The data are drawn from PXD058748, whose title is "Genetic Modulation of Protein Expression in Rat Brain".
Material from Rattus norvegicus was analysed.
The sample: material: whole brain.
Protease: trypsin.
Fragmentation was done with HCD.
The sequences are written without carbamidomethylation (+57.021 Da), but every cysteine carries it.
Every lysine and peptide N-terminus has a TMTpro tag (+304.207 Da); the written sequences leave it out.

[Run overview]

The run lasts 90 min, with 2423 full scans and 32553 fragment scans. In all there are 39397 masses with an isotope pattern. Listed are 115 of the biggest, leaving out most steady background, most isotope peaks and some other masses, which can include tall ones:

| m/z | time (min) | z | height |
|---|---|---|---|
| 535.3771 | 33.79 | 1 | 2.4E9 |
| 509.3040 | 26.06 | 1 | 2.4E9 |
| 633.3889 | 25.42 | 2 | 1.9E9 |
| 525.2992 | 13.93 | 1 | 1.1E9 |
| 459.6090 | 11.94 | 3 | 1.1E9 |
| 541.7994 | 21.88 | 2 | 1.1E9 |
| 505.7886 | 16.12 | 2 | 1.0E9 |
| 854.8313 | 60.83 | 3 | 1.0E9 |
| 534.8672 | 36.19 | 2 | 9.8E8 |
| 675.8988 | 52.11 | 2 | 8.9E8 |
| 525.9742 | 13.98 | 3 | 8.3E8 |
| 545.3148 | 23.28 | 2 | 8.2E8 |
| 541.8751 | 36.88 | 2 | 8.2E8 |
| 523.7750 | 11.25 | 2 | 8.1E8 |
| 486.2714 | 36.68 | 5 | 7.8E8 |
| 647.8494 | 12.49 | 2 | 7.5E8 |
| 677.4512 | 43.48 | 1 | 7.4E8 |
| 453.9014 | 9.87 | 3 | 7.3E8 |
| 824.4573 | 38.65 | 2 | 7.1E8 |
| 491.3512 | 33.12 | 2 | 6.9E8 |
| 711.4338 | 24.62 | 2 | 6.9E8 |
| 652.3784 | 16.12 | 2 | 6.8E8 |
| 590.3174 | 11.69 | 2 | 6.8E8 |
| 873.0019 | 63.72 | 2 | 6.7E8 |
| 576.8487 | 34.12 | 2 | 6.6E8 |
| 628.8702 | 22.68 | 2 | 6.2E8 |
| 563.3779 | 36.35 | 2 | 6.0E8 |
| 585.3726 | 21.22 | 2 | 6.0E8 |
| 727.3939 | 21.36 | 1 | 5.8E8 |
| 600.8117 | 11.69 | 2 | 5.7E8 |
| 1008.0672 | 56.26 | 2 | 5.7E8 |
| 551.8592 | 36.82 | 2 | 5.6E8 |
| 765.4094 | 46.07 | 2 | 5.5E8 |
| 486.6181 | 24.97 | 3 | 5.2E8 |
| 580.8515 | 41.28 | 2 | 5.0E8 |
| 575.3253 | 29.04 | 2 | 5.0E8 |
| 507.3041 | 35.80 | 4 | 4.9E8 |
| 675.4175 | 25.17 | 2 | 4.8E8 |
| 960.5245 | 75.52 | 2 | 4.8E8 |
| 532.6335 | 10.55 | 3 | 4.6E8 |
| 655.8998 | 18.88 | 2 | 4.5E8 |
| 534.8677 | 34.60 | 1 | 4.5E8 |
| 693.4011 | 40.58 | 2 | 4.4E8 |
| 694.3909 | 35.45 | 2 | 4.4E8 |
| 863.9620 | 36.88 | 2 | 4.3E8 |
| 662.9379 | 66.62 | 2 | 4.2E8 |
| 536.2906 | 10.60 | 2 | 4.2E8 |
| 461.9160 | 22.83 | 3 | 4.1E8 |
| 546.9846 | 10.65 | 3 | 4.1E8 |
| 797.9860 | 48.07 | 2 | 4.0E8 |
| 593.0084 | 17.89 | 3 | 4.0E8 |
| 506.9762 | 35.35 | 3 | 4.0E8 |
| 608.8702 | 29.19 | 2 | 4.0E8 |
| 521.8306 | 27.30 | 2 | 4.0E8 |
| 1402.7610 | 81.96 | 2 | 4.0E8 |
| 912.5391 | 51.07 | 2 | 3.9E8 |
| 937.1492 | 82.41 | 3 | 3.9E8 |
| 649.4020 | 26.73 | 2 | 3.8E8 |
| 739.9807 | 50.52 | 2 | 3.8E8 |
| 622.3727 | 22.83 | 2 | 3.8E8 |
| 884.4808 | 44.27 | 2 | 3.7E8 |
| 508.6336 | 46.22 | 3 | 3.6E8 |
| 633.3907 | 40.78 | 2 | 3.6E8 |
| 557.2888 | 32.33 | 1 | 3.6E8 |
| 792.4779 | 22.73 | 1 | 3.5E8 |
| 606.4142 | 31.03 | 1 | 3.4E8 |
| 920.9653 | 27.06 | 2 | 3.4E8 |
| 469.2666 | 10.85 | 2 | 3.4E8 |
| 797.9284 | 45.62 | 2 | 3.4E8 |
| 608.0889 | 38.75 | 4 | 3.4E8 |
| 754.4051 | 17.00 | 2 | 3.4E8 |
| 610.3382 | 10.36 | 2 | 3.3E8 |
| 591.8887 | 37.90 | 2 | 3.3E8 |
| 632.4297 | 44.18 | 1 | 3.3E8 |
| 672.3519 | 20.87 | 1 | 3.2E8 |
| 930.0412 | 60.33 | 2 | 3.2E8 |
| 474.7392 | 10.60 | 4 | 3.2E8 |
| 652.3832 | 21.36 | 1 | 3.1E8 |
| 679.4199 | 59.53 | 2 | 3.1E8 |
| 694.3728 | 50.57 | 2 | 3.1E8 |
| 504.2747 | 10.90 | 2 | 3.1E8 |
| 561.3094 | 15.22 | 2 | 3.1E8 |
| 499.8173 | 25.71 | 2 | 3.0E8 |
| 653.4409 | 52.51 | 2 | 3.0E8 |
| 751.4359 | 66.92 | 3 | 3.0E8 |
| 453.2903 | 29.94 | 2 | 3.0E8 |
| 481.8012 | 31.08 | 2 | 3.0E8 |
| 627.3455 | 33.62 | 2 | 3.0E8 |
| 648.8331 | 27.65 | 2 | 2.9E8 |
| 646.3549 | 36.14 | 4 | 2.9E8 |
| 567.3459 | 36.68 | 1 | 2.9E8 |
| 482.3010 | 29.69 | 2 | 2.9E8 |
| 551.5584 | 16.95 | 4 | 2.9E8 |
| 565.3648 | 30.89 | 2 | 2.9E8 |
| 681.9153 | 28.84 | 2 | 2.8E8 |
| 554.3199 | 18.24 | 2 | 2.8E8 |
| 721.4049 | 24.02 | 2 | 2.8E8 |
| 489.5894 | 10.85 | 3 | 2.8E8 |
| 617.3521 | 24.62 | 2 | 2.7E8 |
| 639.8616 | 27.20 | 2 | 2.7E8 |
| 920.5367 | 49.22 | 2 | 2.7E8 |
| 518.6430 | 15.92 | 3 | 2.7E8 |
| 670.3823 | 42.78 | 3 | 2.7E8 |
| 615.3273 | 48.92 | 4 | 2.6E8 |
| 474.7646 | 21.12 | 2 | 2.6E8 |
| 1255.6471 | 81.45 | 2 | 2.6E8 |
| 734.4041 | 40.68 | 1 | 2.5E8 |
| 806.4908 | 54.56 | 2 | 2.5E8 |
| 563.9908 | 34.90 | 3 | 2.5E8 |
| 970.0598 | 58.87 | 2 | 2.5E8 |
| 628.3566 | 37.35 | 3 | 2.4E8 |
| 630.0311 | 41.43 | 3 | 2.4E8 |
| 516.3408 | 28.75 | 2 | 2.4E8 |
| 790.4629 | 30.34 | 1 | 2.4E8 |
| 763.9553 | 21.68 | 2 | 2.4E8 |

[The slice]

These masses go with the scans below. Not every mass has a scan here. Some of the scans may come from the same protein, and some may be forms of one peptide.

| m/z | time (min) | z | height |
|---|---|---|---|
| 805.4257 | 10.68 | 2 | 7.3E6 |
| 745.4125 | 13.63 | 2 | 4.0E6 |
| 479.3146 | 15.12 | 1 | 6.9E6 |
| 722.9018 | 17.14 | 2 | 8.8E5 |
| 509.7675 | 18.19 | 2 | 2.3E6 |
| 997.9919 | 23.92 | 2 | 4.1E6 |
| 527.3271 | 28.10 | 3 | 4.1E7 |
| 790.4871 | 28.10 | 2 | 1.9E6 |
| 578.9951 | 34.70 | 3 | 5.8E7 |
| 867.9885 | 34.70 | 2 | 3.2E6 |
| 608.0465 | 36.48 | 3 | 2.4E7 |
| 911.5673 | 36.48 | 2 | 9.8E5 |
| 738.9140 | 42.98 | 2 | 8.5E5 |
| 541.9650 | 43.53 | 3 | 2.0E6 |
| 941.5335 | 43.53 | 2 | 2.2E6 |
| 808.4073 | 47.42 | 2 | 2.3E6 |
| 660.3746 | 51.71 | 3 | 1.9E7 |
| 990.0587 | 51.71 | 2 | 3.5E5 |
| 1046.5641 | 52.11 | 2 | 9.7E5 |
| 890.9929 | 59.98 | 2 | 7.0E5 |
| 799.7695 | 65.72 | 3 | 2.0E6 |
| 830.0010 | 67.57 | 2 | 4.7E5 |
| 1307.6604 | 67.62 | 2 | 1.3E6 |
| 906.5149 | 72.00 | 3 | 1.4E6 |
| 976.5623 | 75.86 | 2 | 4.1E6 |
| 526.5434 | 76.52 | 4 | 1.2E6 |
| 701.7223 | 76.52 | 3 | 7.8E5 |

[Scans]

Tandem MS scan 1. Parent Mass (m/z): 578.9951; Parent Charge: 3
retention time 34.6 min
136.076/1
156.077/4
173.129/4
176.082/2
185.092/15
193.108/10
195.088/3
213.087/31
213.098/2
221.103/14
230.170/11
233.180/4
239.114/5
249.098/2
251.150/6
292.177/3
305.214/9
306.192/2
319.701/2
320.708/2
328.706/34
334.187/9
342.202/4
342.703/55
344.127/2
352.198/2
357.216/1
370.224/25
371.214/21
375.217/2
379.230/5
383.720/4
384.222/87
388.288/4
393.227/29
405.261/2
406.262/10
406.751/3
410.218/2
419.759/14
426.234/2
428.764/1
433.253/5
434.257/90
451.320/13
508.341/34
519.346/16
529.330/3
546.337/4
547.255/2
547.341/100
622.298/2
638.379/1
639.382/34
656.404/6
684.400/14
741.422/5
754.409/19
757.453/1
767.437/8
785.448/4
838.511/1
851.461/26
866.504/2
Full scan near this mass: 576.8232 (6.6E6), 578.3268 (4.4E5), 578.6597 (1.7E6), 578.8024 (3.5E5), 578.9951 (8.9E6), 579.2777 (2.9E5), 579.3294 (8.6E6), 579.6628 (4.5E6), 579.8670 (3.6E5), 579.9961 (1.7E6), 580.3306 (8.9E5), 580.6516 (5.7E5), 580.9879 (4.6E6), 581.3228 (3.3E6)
Call: EIHTVPDMGK
Reliability: confident
Source protein: Serine/threonine-protein phosphatase 2A activator (Ptpa, A0ABK0L0P6)
Labelled peaks:
185.092	int. PD-CO
213.087	int. PD
221.103	int. HT-H2O
239.114	int. HT
251.150	int. IH
305.214	tag ion
334.187	int. IHT-H2O
342.703	b3²⁺
344.127	int. PDM
352.198	int. IHT
384.222	b4-H2O²⁺
393.227	b4²⁺
406.262	a1
426.234	y5²⁺
434.257	b1
451.320	y1
508.341	y2
519.346	a2
529.330	b2-H2O
547.341	b2
639.382	y3
656.404	a3
684.400	b3
754.409	y4
757.453	a4
767.437	b4-H2O
785.448	b4
851.461	y5
866.504	b5-H2O

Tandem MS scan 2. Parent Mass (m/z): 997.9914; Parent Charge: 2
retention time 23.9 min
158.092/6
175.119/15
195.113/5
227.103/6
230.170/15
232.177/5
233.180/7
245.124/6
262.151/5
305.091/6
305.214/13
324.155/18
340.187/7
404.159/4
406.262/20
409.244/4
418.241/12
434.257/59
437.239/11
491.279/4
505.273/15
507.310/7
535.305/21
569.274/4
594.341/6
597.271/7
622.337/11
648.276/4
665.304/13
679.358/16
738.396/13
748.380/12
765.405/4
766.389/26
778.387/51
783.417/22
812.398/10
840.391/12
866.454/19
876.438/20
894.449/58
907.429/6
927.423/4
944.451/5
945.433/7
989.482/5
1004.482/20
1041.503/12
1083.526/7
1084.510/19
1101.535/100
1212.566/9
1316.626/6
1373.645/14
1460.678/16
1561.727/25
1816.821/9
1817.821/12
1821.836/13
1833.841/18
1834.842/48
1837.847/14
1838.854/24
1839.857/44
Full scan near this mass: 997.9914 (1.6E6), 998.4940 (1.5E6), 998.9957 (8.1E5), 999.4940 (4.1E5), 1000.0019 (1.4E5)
Call: ETSGSQPPELCSGVSR
Reliability: confident
Source protein: Microtubule-associated protein 4 (Map4, Q5M7W5)
Labelled peaks:
158.092	y1-NH3
175.119	y1
195.113	int. PP
227.103	int. PE
245.124	y2-NH3
262.151	y2
305.091	int. CSG
305.214	tag ion
324.155	int. PPE
340.187	int. PEL
404.159	int. CSGV
406.262	a1
418.241	y4
434.257	b1
437.239	int. PPEL
505.273	y5
507.310	a2
535.305	b2
594.341	a3
597.271	int. PPELC
622.337	b3
648.276	y6-NH3
665.304	y6
679.358	b4
738.396	a5
748.380	b5-H2O
766.389	b5
778.387	y7
866.454	a6
876.438	b6-H2O
894.449	b6
907.429	y8
989.482	parent-NH3²⁺
1004.482	y9
1083.526	y10-H2O
1084.510	y10-NH3
1101.535	y10
1212.566	y11-NH3
1316.626	y12
1373.645	y13
1460.678	y14
1561.727	y15

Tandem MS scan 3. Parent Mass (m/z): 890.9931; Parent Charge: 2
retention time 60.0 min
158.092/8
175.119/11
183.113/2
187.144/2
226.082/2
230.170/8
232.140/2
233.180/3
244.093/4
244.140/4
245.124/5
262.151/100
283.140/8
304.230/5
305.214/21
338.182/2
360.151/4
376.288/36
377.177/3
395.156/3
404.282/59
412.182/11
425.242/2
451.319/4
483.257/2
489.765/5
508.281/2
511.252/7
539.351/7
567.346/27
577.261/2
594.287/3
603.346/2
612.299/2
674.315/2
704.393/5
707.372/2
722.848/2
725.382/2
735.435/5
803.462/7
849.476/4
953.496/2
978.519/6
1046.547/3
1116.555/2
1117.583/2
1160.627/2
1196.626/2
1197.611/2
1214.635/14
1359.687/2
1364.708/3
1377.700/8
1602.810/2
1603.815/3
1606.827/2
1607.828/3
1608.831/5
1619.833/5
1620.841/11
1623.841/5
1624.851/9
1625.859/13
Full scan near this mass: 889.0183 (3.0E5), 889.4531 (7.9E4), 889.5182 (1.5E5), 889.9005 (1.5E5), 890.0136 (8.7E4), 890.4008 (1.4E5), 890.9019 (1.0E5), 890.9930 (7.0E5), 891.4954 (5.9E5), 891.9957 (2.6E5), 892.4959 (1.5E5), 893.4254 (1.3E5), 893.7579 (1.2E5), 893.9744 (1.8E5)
Call: VYPANEVTLLDSR
Reliability: confident
Source protein: receptor protein-tyrosine kinase (Epha4, D3ZZK3)
Labelled peaks:
158.092	y1-NH3
175.119	y1
226.082	int. NE-H2O
244.093	int. NE
244.140	y2-H2O
245.124	y2-NH3
262.151	y2
283.140	int. PAN
305.214	tag ion
360.151	y3-NH3
376.288	a1
377.177	y3
404.282	b1
412.182	int. PANE
511.252	int. PANEV
539.351	a2
567.346	b2
603.346	y5
612.299	int. PANEVT
704.393	y6
735.435	b4
803.462	y7
849.476	b5
978.519	b6
1046.547	y9
1117.583	y10
1160.627	b8-H2O
1196.626	y11-H2O
1197.611	y11-NH3
1214.635	y11
1359.687	y12-H2O
1377.700	y12

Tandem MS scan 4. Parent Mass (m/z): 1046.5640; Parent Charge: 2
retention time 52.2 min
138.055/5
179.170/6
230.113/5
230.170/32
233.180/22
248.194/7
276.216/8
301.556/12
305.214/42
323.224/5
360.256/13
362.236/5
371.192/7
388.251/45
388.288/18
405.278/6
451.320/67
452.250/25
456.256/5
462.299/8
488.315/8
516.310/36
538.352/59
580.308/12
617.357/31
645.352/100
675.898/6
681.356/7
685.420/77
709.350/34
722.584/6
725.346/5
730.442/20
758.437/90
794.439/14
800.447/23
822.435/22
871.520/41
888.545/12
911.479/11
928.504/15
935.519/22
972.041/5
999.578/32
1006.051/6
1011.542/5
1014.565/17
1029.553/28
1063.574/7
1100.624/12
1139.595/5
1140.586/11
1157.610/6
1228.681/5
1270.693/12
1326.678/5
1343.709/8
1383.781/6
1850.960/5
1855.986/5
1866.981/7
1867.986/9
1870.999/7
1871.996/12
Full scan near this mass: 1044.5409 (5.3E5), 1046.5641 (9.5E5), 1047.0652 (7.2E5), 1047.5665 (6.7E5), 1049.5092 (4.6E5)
Call: M[+15.9949]QELLQTQDFSK
Reliability: confident
Source protein: EH domain-containing protein 1 (Ehd1, Q641Z6)
Labelled peaks:
305.214	tag ion
371.192	int. QEL
451.320	y1
452.250	b1
516.310	b2-CH4SO
538.352	y2
580.308	b2
645.352	b3-CH4SO
681.356	a3
685.420	y3
709.350	b3
758.437	b4-CH4SO
794.439	a4
800.447	y4
822.435	b4
871.520	b5-CH4SO
911.479	y5-NH3
928.504	y5
935.519	b5
999.578	b6-CH4SO
1011.542	y6-H2O
1014.565	parent-CH4SO²⁺
1029.553	y6
1063.574	b6
1100.624	b7-CH4SO
1139.595	y7-H2O
1140.586	y7-NH3
1157.610	y7
1228.681	b8-CH4SO
1270.693	y8
1343.709	b9-CH4SO
1383.781	y9

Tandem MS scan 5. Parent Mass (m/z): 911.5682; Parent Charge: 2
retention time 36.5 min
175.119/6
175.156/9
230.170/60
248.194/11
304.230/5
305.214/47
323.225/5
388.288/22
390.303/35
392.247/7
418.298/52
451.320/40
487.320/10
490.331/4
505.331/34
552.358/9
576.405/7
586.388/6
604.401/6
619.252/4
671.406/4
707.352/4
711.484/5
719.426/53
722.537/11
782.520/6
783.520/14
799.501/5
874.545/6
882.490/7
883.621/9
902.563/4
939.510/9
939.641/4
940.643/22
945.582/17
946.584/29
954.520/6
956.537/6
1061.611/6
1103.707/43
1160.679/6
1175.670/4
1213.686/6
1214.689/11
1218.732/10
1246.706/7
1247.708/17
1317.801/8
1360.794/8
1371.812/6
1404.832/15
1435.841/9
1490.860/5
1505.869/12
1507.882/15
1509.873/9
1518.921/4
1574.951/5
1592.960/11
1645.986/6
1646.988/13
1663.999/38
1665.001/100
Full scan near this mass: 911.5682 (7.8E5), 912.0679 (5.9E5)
Call: LSVDYGKK
Reliability: confident
Source protein: Tubulin alpha-1A chain (Tuba1a, P68370) (or a close relative)
Labelled peaks:
305.214	tag ion
390.303	a1
418.298	b1
451.320	y1
487.320	b2-H2O
505.331	b2
552.358	y4²⁺
576.405	a3
586.388	b3-H2O
604.401	b3
719.426	b4
882.490	b5
883.621	y2
902.563	parent-H2O²⁺
939.510	b6
940.643	y3
1103.707	y4
1218.732	y5
1317.801	y6
1371.812	b7
1404.832	y7

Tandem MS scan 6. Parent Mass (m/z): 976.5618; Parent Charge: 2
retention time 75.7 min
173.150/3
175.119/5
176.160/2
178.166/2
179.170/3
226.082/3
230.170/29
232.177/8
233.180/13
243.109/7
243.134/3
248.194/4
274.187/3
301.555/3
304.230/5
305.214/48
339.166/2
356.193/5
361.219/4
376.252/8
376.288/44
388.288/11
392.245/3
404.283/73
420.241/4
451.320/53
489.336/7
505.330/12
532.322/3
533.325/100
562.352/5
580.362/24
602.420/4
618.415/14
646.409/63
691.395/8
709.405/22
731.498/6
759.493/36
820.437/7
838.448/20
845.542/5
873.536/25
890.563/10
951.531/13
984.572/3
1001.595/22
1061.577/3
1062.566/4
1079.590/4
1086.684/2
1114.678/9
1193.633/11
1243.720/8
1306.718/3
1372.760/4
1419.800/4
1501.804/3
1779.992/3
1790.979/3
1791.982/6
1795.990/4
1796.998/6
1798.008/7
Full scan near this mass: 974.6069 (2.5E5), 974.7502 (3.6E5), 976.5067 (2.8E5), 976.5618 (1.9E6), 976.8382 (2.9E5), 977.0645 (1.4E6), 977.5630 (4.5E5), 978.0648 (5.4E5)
Call: VELLNQLEEEK
Reliability: confident
Source protein: CAP-Gly domain-containing linker protein 1 (Clip1, Q9JK25)
Labelled peaks:
243.109	int. NQ
243.134	int. EL
305.214	tag ion
356.193	int. LNQ
376.288	a1
404.283	b1
451.320	y1
505.330	a2
533.325	b2
562.352	y2-H2O
580.362	y2
618.415	a3
646.409	b3
691.395	y3-H2O
709.405	y3
731.498	a4
759.493	b4
820.437	y4-H2O
838.448	y4
845.542	a5
873.536	b5
951.531	y5
984.572	b6-NH3
1001.595	b6
1061.577	y6-H2O
1062.566	y6-NH3
1079.590	y6
1086.684	a7
1114.678	b7
1193.633	y7
1243.720	b8
1306.718	y8
1372.760	b9
1419.800	y9
1501.804	b10

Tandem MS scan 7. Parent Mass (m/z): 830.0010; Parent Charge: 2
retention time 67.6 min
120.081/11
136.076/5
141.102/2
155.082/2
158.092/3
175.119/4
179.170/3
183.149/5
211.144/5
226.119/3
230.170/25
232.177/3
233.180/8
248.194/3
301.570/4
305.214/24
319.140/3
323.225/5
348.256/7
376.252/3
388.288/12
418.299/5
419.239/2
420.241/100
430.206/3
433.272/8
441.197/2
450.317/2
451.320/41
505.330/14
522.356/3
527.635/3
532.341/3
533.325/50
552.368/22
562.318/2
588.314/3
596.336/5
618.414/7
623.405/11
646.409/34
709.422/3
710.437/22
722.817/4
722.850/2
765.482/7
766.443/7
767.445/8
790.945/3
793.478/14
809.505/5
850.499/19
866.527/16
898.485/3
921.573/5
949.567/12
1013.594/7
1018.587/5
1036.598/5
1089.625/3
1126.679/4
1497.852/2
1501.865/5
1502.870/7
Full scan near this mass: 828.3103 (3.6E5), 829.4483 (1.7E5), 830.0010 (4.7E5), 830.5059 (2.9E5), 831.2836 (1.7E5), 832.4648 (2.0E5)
Call: DILFGVSATK
Reliability: confident
Source protein: PSD-95 binding protein (O54777)
Labelled peaks:
120.081	immonium F
305.214	tag ion
420.241	b1
451.320	y1
505.330	a2
533.325	b2
552.368	y2
618.414	a3
623.405	y3
646.409	b3
710.437	y4
765.482	a4
793.478	b4
809.505	y5
850.499	b5
866.527	y6
921.573	a6
949.567	b6
1013.594	y7
1018.587	b7-H2O
1036.598	b7
1089.625	b8-H2O
1126.679	y8

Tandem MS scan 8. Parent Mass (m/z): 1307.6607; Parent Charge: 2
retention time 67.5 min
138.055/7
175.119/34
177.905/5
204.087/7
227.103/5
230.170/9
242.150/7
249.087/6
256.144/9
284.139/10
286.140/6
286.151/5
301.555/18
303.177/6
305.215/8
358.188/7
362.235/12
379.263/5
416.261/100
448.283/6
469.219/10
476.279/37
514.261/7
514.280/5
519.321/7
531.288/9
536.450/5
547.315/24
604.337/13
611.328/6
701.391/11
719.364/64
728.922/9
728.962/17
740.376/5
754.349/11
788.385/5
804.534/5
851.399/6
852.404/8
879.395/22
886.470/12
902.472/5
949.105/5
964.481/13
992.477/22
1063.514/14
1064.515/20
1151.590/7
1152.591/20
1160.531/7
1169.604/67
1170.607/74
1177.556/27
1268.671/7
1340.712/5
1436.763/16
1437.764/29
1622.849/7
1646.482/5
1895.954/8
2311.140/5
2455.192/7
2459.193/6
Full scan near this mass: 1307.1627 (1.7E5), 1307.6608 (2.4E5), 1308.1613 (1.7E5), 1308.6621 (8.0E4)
Call: GNAGDCLANPAVPWGQGIDIQR at M+1
Reliability: probable
Labelled peaks:
175.119	y1
242.150	int. IQ
256.144	int. PW-CO
284.139	int. PW
286.140	int. GID
286.151	y2-NH3
303.177	y2
305.215	tag ion
362.235	b1
416.261	y3
448.283	a2
469.219	int. PWGQ
476.279	b2
514.261	y4-NH3
519.321	a3
531.288	y4
547.315	b3
604.337	b4
701.391	y6
719.364	b5
851.399	a6
852.404	a6+i
879.395	b6
886.470	y8
964.481	a7
992.477	b7
1063.514	b8
1064.515	b8+i
1151.590	y10-H2O
1152.591	y10-H2O+i
1160.531	b9-NH3
1169.604	y10
1170.607	y10+i
1177.556	b9
1268.671	y11
1436.763	y13
1437.764	y13+i
2311.140	b20

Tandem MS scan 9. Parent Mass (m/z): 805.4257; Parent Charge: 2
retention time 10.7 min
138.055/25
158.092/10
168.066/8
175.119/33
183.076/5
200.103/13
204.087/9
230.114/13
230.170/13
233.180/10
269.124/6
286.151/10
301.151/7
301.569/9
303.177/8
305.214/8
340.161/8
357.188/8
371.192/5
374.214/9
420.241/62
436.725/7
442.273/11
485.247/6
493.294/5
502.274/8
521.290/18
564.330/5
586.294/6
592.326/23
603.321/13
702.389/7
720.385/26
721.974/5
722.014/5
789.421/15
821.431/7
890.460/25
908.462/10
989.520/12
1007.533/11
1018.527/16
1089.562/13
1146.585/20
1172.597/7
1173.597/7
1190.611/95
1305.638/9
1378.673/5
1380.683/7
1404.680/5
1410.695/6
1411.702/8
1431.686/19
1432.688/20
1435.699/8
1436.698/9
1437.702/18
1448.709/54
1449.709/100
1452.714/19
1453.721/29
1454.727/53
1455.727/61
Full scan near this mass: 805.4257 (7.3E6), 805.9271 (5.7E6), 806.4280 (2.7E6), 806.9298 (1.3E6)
Call: DTAQTSVTQAQR
Reliability: confident
Source protein: Nuclear mitotic apparatus protein 1 (Numa1, F1LW91)
Labelled peaks:
158.092	y1-NH3
175.119	y1
200.103	int. AQ
230.114	int. QT
286.151	y2-NH3
301.151	int. TAQ
303.177	y2
305.214	tag ion
357.188	y3-NH3
374.214	y3
420.241	b1
485.247	y4-NH3
493.294	a2
502.274	y4
521.290	b2
564.330	a3
586.294	y5-NH3
592.326	b3
603.321	y5
702.389	y6
720.385	b4
789.421	y7
821.431	b5
890.460	y8
908.462	b6
989.520	b7-H2O
1007.533	b7
1018.527	y9
1089.562	y10
1172.597	y11-H2O
1173.597	y11-H2O+i
1190.611	y11

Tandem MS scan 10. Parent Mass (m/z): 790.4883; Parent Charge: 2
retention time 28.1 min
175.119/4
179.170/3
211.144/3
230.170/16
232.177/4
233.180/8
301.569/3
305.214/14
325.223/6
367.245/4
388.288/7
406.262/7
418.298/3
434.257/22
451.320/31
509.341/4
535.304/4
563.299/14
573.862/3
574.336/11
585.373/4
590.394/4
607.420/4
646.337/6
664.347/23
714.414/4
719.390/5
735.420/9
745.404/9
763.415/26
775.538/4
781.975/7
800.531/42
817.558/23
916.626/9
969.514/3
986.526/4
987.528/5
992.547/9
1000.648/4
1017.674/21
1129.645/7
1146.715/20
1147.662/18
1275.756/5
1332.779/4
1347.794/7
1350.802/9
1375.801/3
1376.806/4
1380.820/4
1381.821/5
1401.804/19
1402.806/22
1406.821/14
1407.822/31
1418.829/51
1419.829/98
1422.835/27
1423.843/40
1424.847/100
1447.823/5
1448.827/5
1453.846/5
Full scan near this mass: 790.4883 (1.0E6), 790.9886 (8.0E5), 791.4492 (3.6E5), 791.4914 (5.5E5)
Call: EETVPLRK
Reliability: confident
Source protein: Proteasome subunit beta type-1 (Psmb1, P18421)
Labelled peaks:
305.214	tag ion
367.245	int. PLR
406.262	a1
434.257	b1
451.320	y1
509.341	y6²⁺
535.304	a2
563.299	b2
573.862	y7²⁺
590.394	y2-NH3
607.420	y2
646.337	b3-H2O
664.347	b3
735.420	a4
745.404	b4-H2O
763.415	b4
781.975	parent-NH3²⁺
800.531	y4-NH3
817.558	y4
916.626	y5
1000.648	y6-NH3
1017.674	y6
1129.645	b7
1146.715	y7

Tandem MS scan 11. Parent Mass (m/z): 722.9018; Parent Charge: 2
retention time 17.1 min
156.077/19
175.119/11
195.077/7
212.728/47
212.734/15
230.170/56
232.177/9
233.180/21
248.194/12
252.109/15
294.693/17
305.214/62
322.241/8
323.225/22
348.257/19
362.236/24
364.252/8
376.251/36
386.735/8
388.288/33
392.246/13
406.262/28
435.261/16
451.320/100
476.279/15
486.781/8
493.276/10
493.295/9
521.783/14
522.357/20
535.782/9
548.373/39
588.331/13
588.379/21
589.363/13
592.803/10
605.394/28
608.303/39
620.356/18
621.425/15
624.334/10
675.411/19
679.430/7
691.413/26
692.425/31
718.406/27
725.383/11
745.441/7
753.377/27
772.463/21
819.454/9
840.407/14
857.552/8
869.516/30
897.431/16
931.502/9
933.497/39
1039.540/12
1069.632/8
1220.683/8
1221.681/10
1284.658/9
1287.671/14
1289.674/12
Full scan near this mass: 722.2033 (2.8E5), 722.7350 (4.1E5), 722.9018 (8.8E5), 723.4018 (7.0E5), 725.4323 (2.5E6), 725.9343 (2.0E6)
Call: TSMESGPK
Reliability: confident
Source protein: G-protein coupled receptor-associated sorting protein 1 (Gprasp1, Q920R4)
Labelled peaks:
305.214	tag ion
406.262	b1
451.320	y1
493.295	b2
548.373	y2
605.394	y3
624.334	b3
692.425	y4
725.383	a4
753.377	b4
840.407	b5
897.431	b6
1039.540	y7

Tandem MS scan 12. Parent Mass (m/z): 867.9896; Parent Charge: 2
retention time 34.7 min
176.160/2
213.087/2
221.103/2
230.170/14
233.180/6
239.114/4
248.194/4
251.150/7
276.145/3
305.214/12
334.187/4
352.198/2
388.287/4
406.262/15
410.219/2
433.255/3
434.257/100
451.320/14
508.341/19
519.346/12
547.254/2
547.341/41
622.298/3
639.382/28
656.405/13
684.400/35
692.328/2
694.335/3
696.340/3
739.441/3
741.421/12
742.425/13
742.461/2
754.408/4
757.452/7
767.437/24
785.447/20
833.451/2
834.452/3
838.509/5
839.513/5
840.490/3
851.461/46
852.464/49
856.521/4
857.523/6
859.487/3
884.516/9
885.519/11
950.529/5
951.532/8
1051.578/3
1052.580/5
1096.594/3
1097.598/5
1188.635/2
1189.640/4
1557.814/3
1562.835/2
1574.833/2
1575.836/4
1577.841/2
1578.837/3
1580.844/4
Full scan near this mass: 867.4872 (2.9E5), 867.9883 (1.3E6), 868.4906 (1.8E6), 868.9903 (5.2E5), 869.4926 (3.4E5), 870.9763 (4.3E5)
The same neutral mass as scan 1, at another charge and at about the same time. Shared peaks include scan 1's b2, b3, b4, y1, y2, y3, y4 and y5.
Call: EIHTVPDMGK
Reliability: confident
Source protein: Serine/threonine-protein phosphatase 2A activator (Ptpa, A0ABK0L0P6)
Labelled peaks:
213.087	int. PD
221.103	int. HT-H2O
239.114	int. HT
251.150	int. IH
305.214	tag ion
334.187	int. IHT-H2O
352.198	int. IHT
406.262	a1
434.257	b1
451.320	y1
508.341	y2
519.346	a2
547.341	b2
639.382	y3
656.405	a3
684.400	b3
754.408	y4
757.452	a4
767.437	b4-H2O
785.447	b4
833.451	y5-H2O
851.461	y5
852.464	y5+i
856.521	a5
884.516	b5
950.529	y6
1051.578	y7
1096.594	b7
1097.598	b7+i
1188.635	y8

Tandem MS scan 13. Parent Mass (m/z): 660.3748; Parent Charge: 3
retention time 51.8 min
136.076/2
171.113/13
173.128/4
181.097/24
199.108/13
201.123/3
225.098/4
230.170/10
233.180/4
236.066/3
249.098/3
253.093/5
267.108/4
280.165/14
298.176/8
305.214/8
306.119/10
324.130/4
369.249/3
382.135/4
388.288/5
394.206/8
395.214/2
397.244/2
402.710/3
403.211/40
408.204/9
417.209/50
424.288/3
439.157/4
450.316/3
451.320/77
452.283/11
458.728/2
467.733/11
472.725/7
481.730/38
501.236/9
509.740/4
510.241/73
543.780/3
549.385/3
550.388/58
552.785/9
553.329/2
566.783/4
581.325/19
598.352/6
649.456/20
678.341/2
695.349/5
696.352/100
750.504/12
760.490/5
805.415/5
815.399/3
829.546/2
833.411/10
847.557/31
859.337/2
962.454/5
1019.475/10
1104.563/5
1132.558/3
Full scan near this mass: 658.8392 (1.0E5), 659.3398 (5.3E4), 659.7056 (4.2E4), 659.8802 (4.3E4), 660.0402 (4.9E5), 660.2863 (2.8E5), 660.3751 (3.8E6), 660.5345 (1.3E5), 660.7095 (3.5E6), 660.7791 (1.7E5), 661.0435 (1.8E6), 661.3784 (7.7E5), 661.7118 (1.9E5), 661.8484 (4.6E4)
Call: FEDHEGLPTVVK
Reliability: confident
Source protein: Cysteine--tRNA ligase, cytoplasmic (Cars1, A6HYC6)
Labelled peaks:
171.113	int. GL
173.128	int. TV-CO
181.097	int. PT-H2O
199.108	int. PT
201.123	int. TV
225.098	int. DH-CO
249.098	int. HE-H2O
253.093	int. DH
267.108	int. HE
280.165	int. PTV-H2O
298.176	int. PTV
305.214	tag ion
306.119	int. HEG-H2O
324.130	int. HEG
382.135	int. EDH
397.244	int. PTVV
408.204	b4-H2O²⁺
417.209	b4²⁺
439.157	int. DHEG
451.320	y1
452.283	b1
472.725	b5-H2O²⁺
481.730	b5²⁺
501.236	b6-H2O²⁺
510.241	b6²⁺
550.388	y2
553.329	a2
566.783	b7²⁺
581.325	b2
649.456	y3
678.341	b3-H2O
696.352	b3
750.504	y4
805.415	a4
815.399	b4-H2O
829.546	y5-H2O
833.411	b4
847.557	y5
962.454	b5
1019.475	b6
1104.563	a7
1132.558	b7

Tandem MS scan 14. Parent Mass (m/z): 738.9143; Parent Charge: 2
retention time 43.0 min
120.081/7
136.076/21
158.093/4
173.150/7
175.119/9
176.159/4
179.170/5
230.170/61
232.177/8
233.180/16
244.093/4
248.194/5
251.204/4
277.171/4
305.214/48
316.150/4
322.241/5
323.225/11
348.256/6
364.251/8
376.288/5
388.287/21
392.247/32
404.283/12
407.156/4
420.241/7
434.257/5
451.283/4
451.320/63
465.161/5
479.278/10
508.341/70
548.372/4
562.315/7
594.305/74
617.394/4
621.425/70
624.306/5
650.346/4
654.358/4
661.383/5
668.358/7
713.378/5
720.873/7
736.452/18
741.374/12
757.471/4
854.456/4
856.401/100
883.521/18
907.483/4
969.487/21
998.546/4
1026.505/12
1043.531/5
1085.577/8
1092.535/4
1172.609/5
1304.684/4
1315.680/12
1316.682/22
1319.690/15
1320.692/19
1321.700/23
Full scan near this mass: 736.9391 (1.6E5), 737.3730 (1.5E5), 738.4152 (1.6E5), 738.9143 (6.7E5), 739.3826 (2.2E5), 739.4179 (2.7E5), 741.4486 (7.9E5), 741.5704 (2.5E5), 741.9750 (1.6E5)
Call: SSDFDLGK
Reliability: confident
Source protein: DOP1 leucine zipper like protein A (Dop1a, D4A0Y2)
Labelled peaks:
120.081	immonium F
305.214	tag ion
364.251	a1
392.247	b1
451.283	a2
451.320	y1
465.161	int. SDFD
479.278	b2
508.341	y2
594.305	b3
621.425	y3
713.378	a4
736.452	y4
741.374	b4
856.401	b5
883.521	y5
969.487	b6
998.546	y6
1026.505	b7
1085.577	y7

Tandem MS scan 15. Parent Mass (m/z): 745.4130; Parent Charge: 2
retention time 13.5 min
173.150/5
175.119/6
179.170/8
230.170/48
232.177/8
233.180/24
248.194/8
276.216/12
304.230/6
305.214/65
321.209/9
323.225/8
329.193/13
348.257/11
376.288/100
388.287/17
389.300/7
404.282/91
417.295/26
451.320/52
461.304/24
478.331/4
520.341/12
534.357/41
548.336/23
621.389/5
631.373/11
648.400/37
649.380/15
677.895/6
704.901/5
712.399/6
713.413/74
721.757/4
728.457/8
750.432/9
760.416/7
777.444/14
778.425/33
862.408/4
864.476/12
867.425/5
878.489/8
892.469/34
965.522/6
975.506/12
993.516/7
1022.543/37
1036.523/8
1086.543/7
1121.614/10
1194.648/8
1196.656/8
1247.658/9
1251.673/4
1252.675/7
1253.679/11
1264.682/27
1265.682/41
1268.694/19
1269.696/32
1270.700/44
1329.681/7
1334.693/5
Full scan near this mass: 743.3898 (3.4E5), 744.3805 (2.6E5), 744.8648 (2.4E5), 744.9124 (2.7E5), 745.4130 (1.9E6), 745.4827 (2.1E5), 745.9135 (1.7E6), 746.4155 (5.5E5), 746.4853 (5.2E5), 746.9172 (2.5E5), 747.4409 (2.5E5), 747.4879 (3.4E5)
Call: VGSTENM[+15.9949]K
Reliability: confident
Source protein: Microtubule-associated protein 4 (Map4, Q5M7W5)
Labelled peaks:
305.214	tag ion
376.288	a1
404.282	b1
451.320	y1
461.304	b2
520.341	a3
534.357	y2-CH4SO
548.336	b3
621.389	a4
631.373	b4-H2O
648.400	y3-CH4SO
649.380	b4
712.399	y3
713.413	parent-CH4SO²⁺
750.432	a5
760.416	b5-H2O
777.444	y4-CH4SO
778.425	b5
864.476	a6
878.489	y5-CH4SO
892.469	b6
965.522	y6-CH4SO
975.506	b7-CH4SO
1022.543	y7-CH4SO
1086.543	y7

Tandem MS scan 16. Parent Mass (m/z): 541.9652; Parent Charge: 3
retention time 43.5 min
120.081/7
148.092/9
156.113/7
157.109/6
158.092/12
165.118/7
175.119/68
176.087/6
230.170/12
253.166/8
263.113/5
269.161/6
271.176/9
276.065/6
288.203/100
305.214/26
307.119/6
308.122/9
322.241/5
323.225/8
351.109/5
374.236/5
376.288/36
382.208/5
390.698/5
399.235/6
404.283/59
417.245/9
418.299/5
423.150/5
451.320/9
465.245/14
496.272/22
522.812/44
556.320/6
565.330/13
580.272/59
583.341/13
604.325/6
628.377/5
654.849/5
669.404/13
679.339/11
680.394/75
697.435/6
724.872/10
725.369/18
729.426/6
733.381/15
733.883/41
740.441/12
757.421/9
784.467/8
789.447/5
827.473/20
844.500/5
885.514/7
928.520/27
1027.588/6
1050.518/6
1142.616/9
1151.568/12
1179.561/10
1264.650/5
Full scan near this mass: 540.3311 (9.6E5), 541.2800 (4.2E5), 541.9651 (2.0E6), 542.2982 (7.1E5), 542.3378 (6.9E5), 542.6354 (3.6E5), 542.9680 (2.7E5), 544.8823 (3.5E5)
Call: CDVTSALREIR
Reliability: confident
Source protein: Neurofilament heavy polypeptide (Nefh, P16884)
Labelled peaks:
157.109	y1-H2O
158.092	y1-NH3
175.119	y1
271.176	y2-NH3
288.203	y2
305.214	tag ion
399.235	y3-H2O
417.245	y3
465.245	b1
522.812	y9²⁺
556.320	y4-NH3
580.272	b2
604.325	b8²⁺
669.404	y5-NH3
679.339	b3
740.441	y6-NH3
827.473	y7-NH3
844.500	y7
928.520	y8-NH3
1027.588	y9-NH3
1142.616	y10-NH3

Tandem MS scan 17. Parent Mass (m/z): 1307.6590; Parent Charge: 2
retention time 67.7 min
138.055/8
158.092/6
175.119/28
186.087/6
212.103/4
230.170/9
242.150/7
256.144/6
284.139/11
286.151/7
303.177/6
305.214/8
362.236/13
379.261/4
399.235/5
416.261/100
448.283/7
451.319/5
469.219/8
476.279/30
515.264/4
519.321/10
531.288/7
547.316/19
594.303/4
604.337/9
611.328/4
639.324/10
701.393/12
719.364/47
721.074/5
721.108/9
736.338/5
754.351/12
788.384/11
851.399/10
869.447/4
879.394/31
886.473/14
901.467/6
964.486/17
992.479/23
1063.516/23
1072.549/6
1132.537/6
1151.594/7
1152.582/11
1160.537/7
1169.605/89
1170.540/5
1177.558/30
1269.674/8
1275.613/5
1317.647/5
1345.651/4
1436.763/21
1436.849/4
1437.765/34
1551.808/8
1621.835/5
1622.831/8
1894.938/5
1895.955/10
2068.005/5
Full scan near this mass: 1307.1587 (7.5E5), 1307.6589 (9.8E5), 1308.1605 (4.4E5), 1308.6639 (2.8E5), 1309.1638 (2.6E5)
Call: GNAGDCLANPAVPWGQGIDIQR at M+1
Reliability: probable
Labelled peaks:
158.092	y1-NH3
175.119	y1
186.087	int. NA
212.103	int. NP
242.150	int. IQ
256.144	int. PW-CO
284.139	int. PW
286.151	y2-NH3
303.177	y2
305.214	tag ion
362.236	b1
399.235	y3-NH3
416.261	y3
448.283	a2
469.219	int. PWGQ
476.279	b2
519.321	a3
531.288	y4
547.316	b3
604.337	b4
639.324	int. PWGQGI
701.393	y6
719.364	b5
851.399	a6
869.447	y8-NH3
879.394	b6
886.473	y8
964.486	a7
992.479	b7
1063.516	b8
1072.549	y9
1151.594	y10-H2O
1152.582	y10-NH3
1160.537	b9-NH3
1169.605	y10
1177.558	b9
1317.647	a11
1345.651	b11
1436.763	y13
1437.765	y13+i
1621.835	y15
1622.831	y15+i

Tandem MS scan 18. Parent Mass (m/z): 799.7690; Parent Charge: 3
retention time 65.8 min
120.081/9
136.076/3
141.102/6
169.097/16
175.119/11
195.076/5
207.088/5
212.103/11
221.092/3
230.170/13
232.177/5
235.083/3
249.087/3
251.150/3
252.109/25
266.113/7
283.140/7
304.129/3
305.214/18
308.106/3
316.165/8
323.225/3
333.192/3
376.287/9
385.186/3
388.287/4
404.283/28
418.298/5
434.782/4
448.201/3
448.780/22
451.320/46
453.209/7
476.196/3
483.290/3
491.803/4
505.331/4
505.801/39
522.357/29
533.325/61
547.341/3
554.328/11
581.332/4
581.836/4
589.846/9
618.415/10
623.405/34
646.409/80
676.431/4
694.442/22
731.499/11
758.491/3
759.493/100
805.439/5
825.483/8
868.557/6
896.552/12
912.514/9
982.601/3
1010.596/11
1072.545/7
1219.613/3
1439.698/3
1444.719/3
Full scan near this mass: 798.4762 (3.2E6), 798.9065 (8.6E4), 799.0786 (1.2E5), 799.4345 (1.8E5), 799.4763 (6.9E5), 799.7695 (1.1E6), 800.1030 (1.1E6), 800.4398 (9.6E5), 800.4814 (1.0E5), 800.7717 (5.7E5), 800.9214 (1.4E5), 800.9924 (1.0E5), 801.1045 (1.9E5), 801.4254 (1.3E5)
Call: VELLHNPAFCSMATAK
Reliability: confident
Source protein: Complement C3 (C3, P01026)
Labelled peaks:
120.081	immonium F
141.102	int. PA-CO
169.097	int. PA
212.103	int. NP
251.150	int. LH
252.109	int. HN
283.140	int. NPA
305.214	tag ion
308.106	int. FC
316.165	int. PAF
376.287	a1
404.283	b1
448.780	b5²⁺
451.320	y1
476.196	int. PAFC
505.331	a2
505.801	b6²⁺
522.357	y2
533.325	b2
554.328	b7²⁺
581.332	b8-NH3²⁺
581.836	b8-NH3²⁺+i
589.846	b8²⁺
618.415	a3
623.405	y3
646.409	b3
676.431	y4-H2O
694.442	y4
731.499	a4
759.493	b4
825.483	y5
868.557	a5
896.552	b5
912.514	y6
982.601	a6
1010.596	b6
1072.545	y7
1219.613	y8

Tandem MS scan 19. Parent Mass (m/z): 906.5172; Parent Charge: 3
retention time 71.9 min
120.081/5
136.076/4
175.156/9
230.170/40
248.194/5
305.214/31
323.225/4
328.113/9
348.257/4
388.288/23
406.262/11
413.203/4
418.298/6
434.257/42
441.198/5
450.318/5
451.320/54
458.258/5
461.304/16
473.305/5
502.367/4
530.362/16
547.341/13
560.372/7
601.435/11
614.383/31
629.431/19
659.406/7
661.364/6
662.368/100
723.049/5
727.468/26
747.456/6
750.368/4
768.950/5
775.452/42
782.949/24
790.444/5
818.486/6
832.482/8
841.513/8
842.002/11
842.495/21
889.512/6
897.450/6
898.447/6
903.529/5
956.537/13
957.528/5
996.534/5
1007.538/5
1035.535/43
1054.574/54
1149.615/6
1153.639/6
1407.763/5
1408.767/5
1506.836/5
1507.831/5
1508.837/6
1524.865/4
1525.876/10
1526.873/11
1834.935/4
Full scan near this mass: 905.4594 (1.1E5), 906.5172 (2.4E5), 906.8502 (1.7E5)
Call: ELDIMEPKVPDDIYK
Reliability: confident
Source protein: 26S proteasome non-ATPase regulatory subunit 2 (Psmd2, Q4FZT9)
Labelled peaks:
136.076	immonium Y
305.214	tag ion
328.113	int. PDD
406.262	a1
434.257	b1
441.198	int. PDDI
451.320	y1
502.367	int. PK-CO
530.362	int. PK
547.341	b2
614.383	y2
629.431	int. PKV
659.406	int. EPK
662.368	b3
727.468	y3
747.456	a4
775.452	b4
782.949	b8²⁺
790.444	int. MEPK
832.482	b9²⁺
841.513	int. PKVPD
842.002	y9²⁺
842.495	y4
956.537	int. PKVPDD
957.528	y5
1007.538	a6
1035.535	b6
1054.574	y6
1153.639	y7

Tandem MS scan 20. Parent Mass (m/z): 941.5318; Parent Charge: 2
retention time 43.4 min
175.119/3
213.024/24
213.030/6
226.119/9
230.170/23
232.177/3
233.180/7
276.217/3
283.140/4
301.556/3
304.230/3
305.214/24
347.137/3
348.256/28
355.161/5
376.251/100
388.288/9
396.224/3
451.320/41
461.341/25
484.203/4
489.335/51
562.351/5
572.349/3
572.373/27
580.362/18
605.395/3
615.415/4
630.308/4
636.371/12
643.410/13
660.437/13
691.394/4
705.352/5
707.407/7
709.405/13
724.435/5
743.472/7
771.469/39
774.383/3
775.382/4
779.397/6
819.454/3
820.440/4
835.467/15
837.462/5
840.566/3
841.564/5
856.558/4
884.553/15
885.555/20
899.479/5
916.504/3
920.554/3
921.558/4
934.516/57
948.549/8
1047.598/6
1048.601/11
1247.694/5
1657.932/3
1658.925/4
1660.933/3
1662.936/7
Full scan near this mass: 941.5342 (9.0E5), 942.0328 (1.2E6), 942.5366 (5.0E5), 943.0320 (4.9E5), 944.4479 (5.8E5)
Call: AIM[+15.9949]AQLPQEEK
Reliability: confident
Source protein: Catenin alpha-2 (Ctnna2, A0ABK0LFY4)
Labelled peaks:
226.119	int. PQ
305.214	tag ion
347.137	int. M[+15.9949]AQ
348.256	a1
355.161	int. PQE
376.251	b1
451.320	y1
461.341	a2
484.203	int. PQEE
489.335	b2
562.351	y2-H2O
572.373	b3-CH4SO
580.362	y2
636.371	b3
643.410	b4-CH4SO
691.394	y3-H2O
707.407	b4
709.405	y3
771.469	b5-CH4SO
819.454	y4-H2O
820.440	y4-NH3
835.467	b5
837.462	y4
884.553	b6-CH4SO
916.504	y5-H2O
920.554	a6
934.516	y5
948.549	b6
1047.598	y6

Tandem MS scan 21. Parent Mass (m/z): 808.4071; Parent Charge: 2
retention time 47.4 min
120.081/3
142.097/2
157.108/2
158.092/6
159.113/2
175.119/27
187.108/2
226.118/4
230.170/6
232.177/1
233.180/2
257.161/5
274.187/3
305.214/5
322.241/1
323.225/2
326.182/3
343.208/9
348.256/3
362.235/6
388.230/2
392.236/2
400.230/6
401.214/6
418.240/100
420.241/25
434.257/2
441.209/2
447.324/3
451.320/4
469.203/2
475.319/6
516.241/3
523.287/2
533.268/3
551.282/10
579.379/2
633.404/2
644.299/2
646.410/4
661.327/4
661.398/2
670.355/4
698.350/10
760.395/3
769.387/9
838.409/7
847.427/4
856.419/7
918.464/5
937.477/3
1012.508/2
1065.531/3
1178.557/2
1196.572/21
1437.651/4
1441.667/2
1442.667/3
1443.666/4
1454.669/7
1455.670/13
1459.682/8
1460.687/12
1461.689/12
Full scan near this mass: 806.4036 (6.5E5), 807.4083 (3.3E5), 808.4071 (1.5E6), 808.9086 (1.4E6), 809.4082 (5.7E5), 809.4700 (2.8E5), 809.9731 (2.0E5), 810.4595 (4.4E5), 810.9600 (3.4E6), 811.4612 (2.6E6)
Call: DMFASVGADGSVR
Reliability: confident
Source protein: DDB1- and CUL4-associated factor 7 (Dcaf7, A6HJZ8)
Labelled peaks:
120.081	immonium F
157.108	y1-H2O
158.092	y1-NH3
159.113	int. SV-CO
175.119	y1
187.108	int. SV
257.161	y2-NH3
274.187	y2
305.214	tag ion
343.208	y3-H2O
400.230	y4-H2O
401.214	y4-NH3
418.240	y4
420.241	b1
516.241	y5-NH3
523.287	a2
533.268	y5
551.282	b2
644.299	y7-NH3
661.327	y7
670.355	a3
698.350	b3
760.395	y8
769.387	b4
838.409	b5-H2O
847.427	y9
856.419	b5
918.464	y10
937.477	b6-H2O
1012.508	b7
1065.531	y11
1178.557	y12-H2O
1196.572	y12

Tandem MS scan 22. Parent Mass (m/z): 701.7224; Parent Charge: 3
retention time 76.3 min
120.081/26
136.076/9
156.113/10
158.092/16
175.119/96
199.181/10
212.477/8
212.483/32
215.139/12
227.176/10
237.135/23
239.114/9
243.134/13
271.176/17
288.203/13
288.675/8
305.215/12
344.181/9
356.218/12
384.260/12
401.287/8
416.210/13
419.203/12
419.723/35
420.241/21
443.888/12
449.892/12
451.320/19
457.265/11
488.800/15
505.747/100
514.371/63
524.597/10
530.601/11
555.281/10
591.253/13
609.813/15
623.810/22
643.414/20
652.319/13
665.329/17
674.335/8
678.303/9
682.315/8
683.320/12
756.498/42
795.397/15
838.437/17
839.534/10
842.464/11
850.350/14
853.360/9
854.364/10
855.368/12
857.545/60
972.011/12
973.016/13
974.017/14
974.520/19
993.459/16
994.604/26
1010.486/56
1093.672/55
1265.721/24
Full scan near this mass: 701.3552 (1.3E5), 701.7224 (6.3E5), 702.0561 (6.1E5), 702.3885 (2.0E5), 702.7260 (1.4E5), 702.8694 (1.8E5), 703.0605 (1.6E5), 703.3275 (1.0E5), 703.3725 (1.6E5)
Call: DRFDGDVHTLELLLR
Reliability: confident
Source protein: AarF domain containing kinase 5 (Adck5, G3V9I7)
Labelled peaks:
120.081	immonium F
158.092	y1-NH3
175.119	y1
199.181	int. LL-CO
215.139	int. TL
227.176	int. LL
237.135	int. VH
239.114	int. HT
243.134	int. LE
271.176	y2-NH3
288.203	y2
288.675	b2²⁺
305.215	tag ion
344.181	int. TLE
356.218	int. LEL
384.260	y3-NH3
401.287	y3
419.203	int. RFD
419.723	b4²⁺
420.241	b1
457.265	int. TLEL
488.800	y8-H2O²⁺
505.747	b6²⁺
514.371	y4
555.281	b7²⁺
623.810	b8²⁺
643.414	y5
665.329	b9-H2O²⁺
674.335	b9²⁺
756.498	y6
795.397	b11²⁺
838.437	b4
839.534	y7-H2O
842.464	y14²⁺
857.545	y7
993.459	b6-NH3
994.604	y8
1010.486	b6
1093.672	y9
1265.721	y11

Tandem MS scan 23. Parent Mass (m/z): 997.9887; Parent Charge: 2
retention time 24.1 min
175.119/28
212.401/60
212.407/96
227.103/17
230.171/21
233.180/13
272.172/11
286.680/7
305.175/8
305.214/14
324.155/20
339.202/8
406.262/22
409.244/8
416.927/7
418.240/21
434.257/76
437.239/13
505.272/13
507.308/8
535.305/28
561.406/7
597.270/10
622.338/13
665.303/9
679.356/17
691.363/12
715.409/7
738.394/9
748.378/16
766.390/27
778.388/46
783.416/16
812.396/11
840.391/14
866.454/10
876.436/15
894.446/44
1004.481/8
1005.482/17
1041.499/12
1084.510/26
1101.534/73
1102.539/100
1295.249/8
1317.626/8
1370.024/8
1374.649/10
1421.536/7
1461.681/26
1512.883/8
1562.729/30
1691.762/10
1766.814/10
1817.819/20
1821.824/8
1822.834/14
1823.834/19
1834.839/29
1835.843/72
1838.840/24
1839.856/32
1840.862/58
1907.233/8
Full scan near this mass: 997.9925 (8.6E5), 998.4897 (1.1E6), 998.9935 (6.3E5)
Same precursor as scan 2 and at about the same time. The peaks in common include scan 2's b6, y1, y4, y5, y6, y7, y9 and y10.
Call: ETSGSQPPELCSGVSR
Reliability: confident
Source protein: Microtubule-associated protein 4 (Map4, Q5M7W5)
Labelled peaks:
175.119	y1
305.214	tag ion
324.155	int. PPE
406.262	a1
418.240	y4
434.257	b1
437.239	int. PPEL
505.272	y5
507.308	a2
535.305	b2
597.270	int. PPELC
622.338	b3
665.303	y6
679.356	b4
738.394	a5
748.378	b5-H2O
766.390	b5
778.388	y7
866.454	a6
876.436	b6-H2O
894.446	b6
1004.481	y9
1084.510	y10-NH3
1101.534	y10
1102.539	y10+i

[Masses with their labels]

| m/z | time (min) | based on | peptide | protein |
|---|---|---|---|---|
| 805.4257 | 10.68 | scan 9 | DTAQTSVTQAQR | Numa1 |
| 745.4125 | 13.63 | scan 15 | VGSTENM[+15.9949]K | Map4 |
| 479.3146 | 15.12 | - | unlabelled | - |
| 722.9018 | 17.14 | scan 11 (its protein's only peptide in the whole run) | TSMESGPK | Gprasp1 (rests on one peptide) |
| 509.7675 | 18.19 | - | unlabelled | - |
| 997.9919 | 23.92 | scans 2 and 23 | ETSGSQPPELCSGVSR | Map4 |
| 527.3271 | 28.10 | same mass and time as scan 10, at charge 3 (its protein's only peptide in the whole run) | EETVPLRK | Psmb1 (rests on one peptide) |
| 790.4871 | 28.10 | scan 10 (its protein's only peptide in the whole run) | EETVPLRK | Psmb1 (rests on one peptide) |
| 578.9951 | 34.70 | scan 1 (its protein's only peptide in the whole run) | EIHTVPDMGK | Ptpa (rests on one peptide) |
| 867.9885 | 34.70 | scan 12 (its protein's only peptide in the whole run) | EIHTVPDMGK | Ptpa (rests on one peptide) |
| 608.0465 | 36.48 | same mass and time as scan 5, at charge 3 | LSVDYGKK | Tuba1a (or a close relative) |
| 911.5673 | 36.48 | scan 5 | LSVDYGKK | Tuba1a (or a close relative) |
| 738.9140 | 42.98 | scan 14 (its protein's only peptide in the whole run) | SSDFDLGK | Dop1a (rests on one peptide) |
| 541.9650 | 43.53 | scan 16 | CDVTSALREIR | Nefh |
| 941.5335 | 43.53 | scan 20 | AIM[+15.9949]AQLPQEEK | Ctnna2 |
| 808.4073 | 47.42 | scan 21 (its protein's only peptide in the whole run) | DMFASVGADGSVR | Dcaf7 (rests on one peptide) |
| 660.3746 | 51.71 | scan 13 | FEDHEGLPTVVK | Cars1 |
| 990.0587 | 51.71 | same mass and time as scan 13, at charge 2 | FEDHEGLPTVVK | Cars1 |
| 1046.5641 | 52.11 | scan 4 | M[+15.9949]QELLQTQDFSK | Ehd1 |
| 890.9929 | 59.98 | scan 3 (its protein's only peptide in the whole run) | VYPANEVTLLDSR | Epha4 (rests on one peptide) |
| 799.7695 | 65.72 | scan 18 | VELLHNPAFCSMATAK | C3 |
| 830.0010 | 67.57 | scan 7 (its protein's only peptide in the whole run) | DILFGVSATK | PSD-95 binding protein (O54777) (rests on one peptide) |
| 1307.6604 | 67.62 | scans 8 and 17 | GNAGDCLANPAVPWGQGIDIQR at M+1 | - |
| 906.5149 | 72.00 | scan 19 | ELDIMEPKVPDDIYK | Psmd2 |
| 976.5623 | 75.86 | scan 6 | VELLNQLEEEK | Clip1 |
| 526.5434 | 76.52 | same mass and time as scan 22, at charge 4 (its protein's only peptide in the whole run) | DRFDGDVHTLELLLR | Adck5 (rests on one peptide) |
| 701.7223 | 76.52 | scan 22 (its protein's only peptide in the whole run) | DRFDGDVHTLELLLR | Adck5 (rests on one peptide) |

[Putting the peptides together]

- Scans 2, 15 and 23: 2 peptides of Microtubule-associated protein 4 (Map4, Q5M7W5). These scans cover residues 627-642 and 913-920 of its 1057 residues.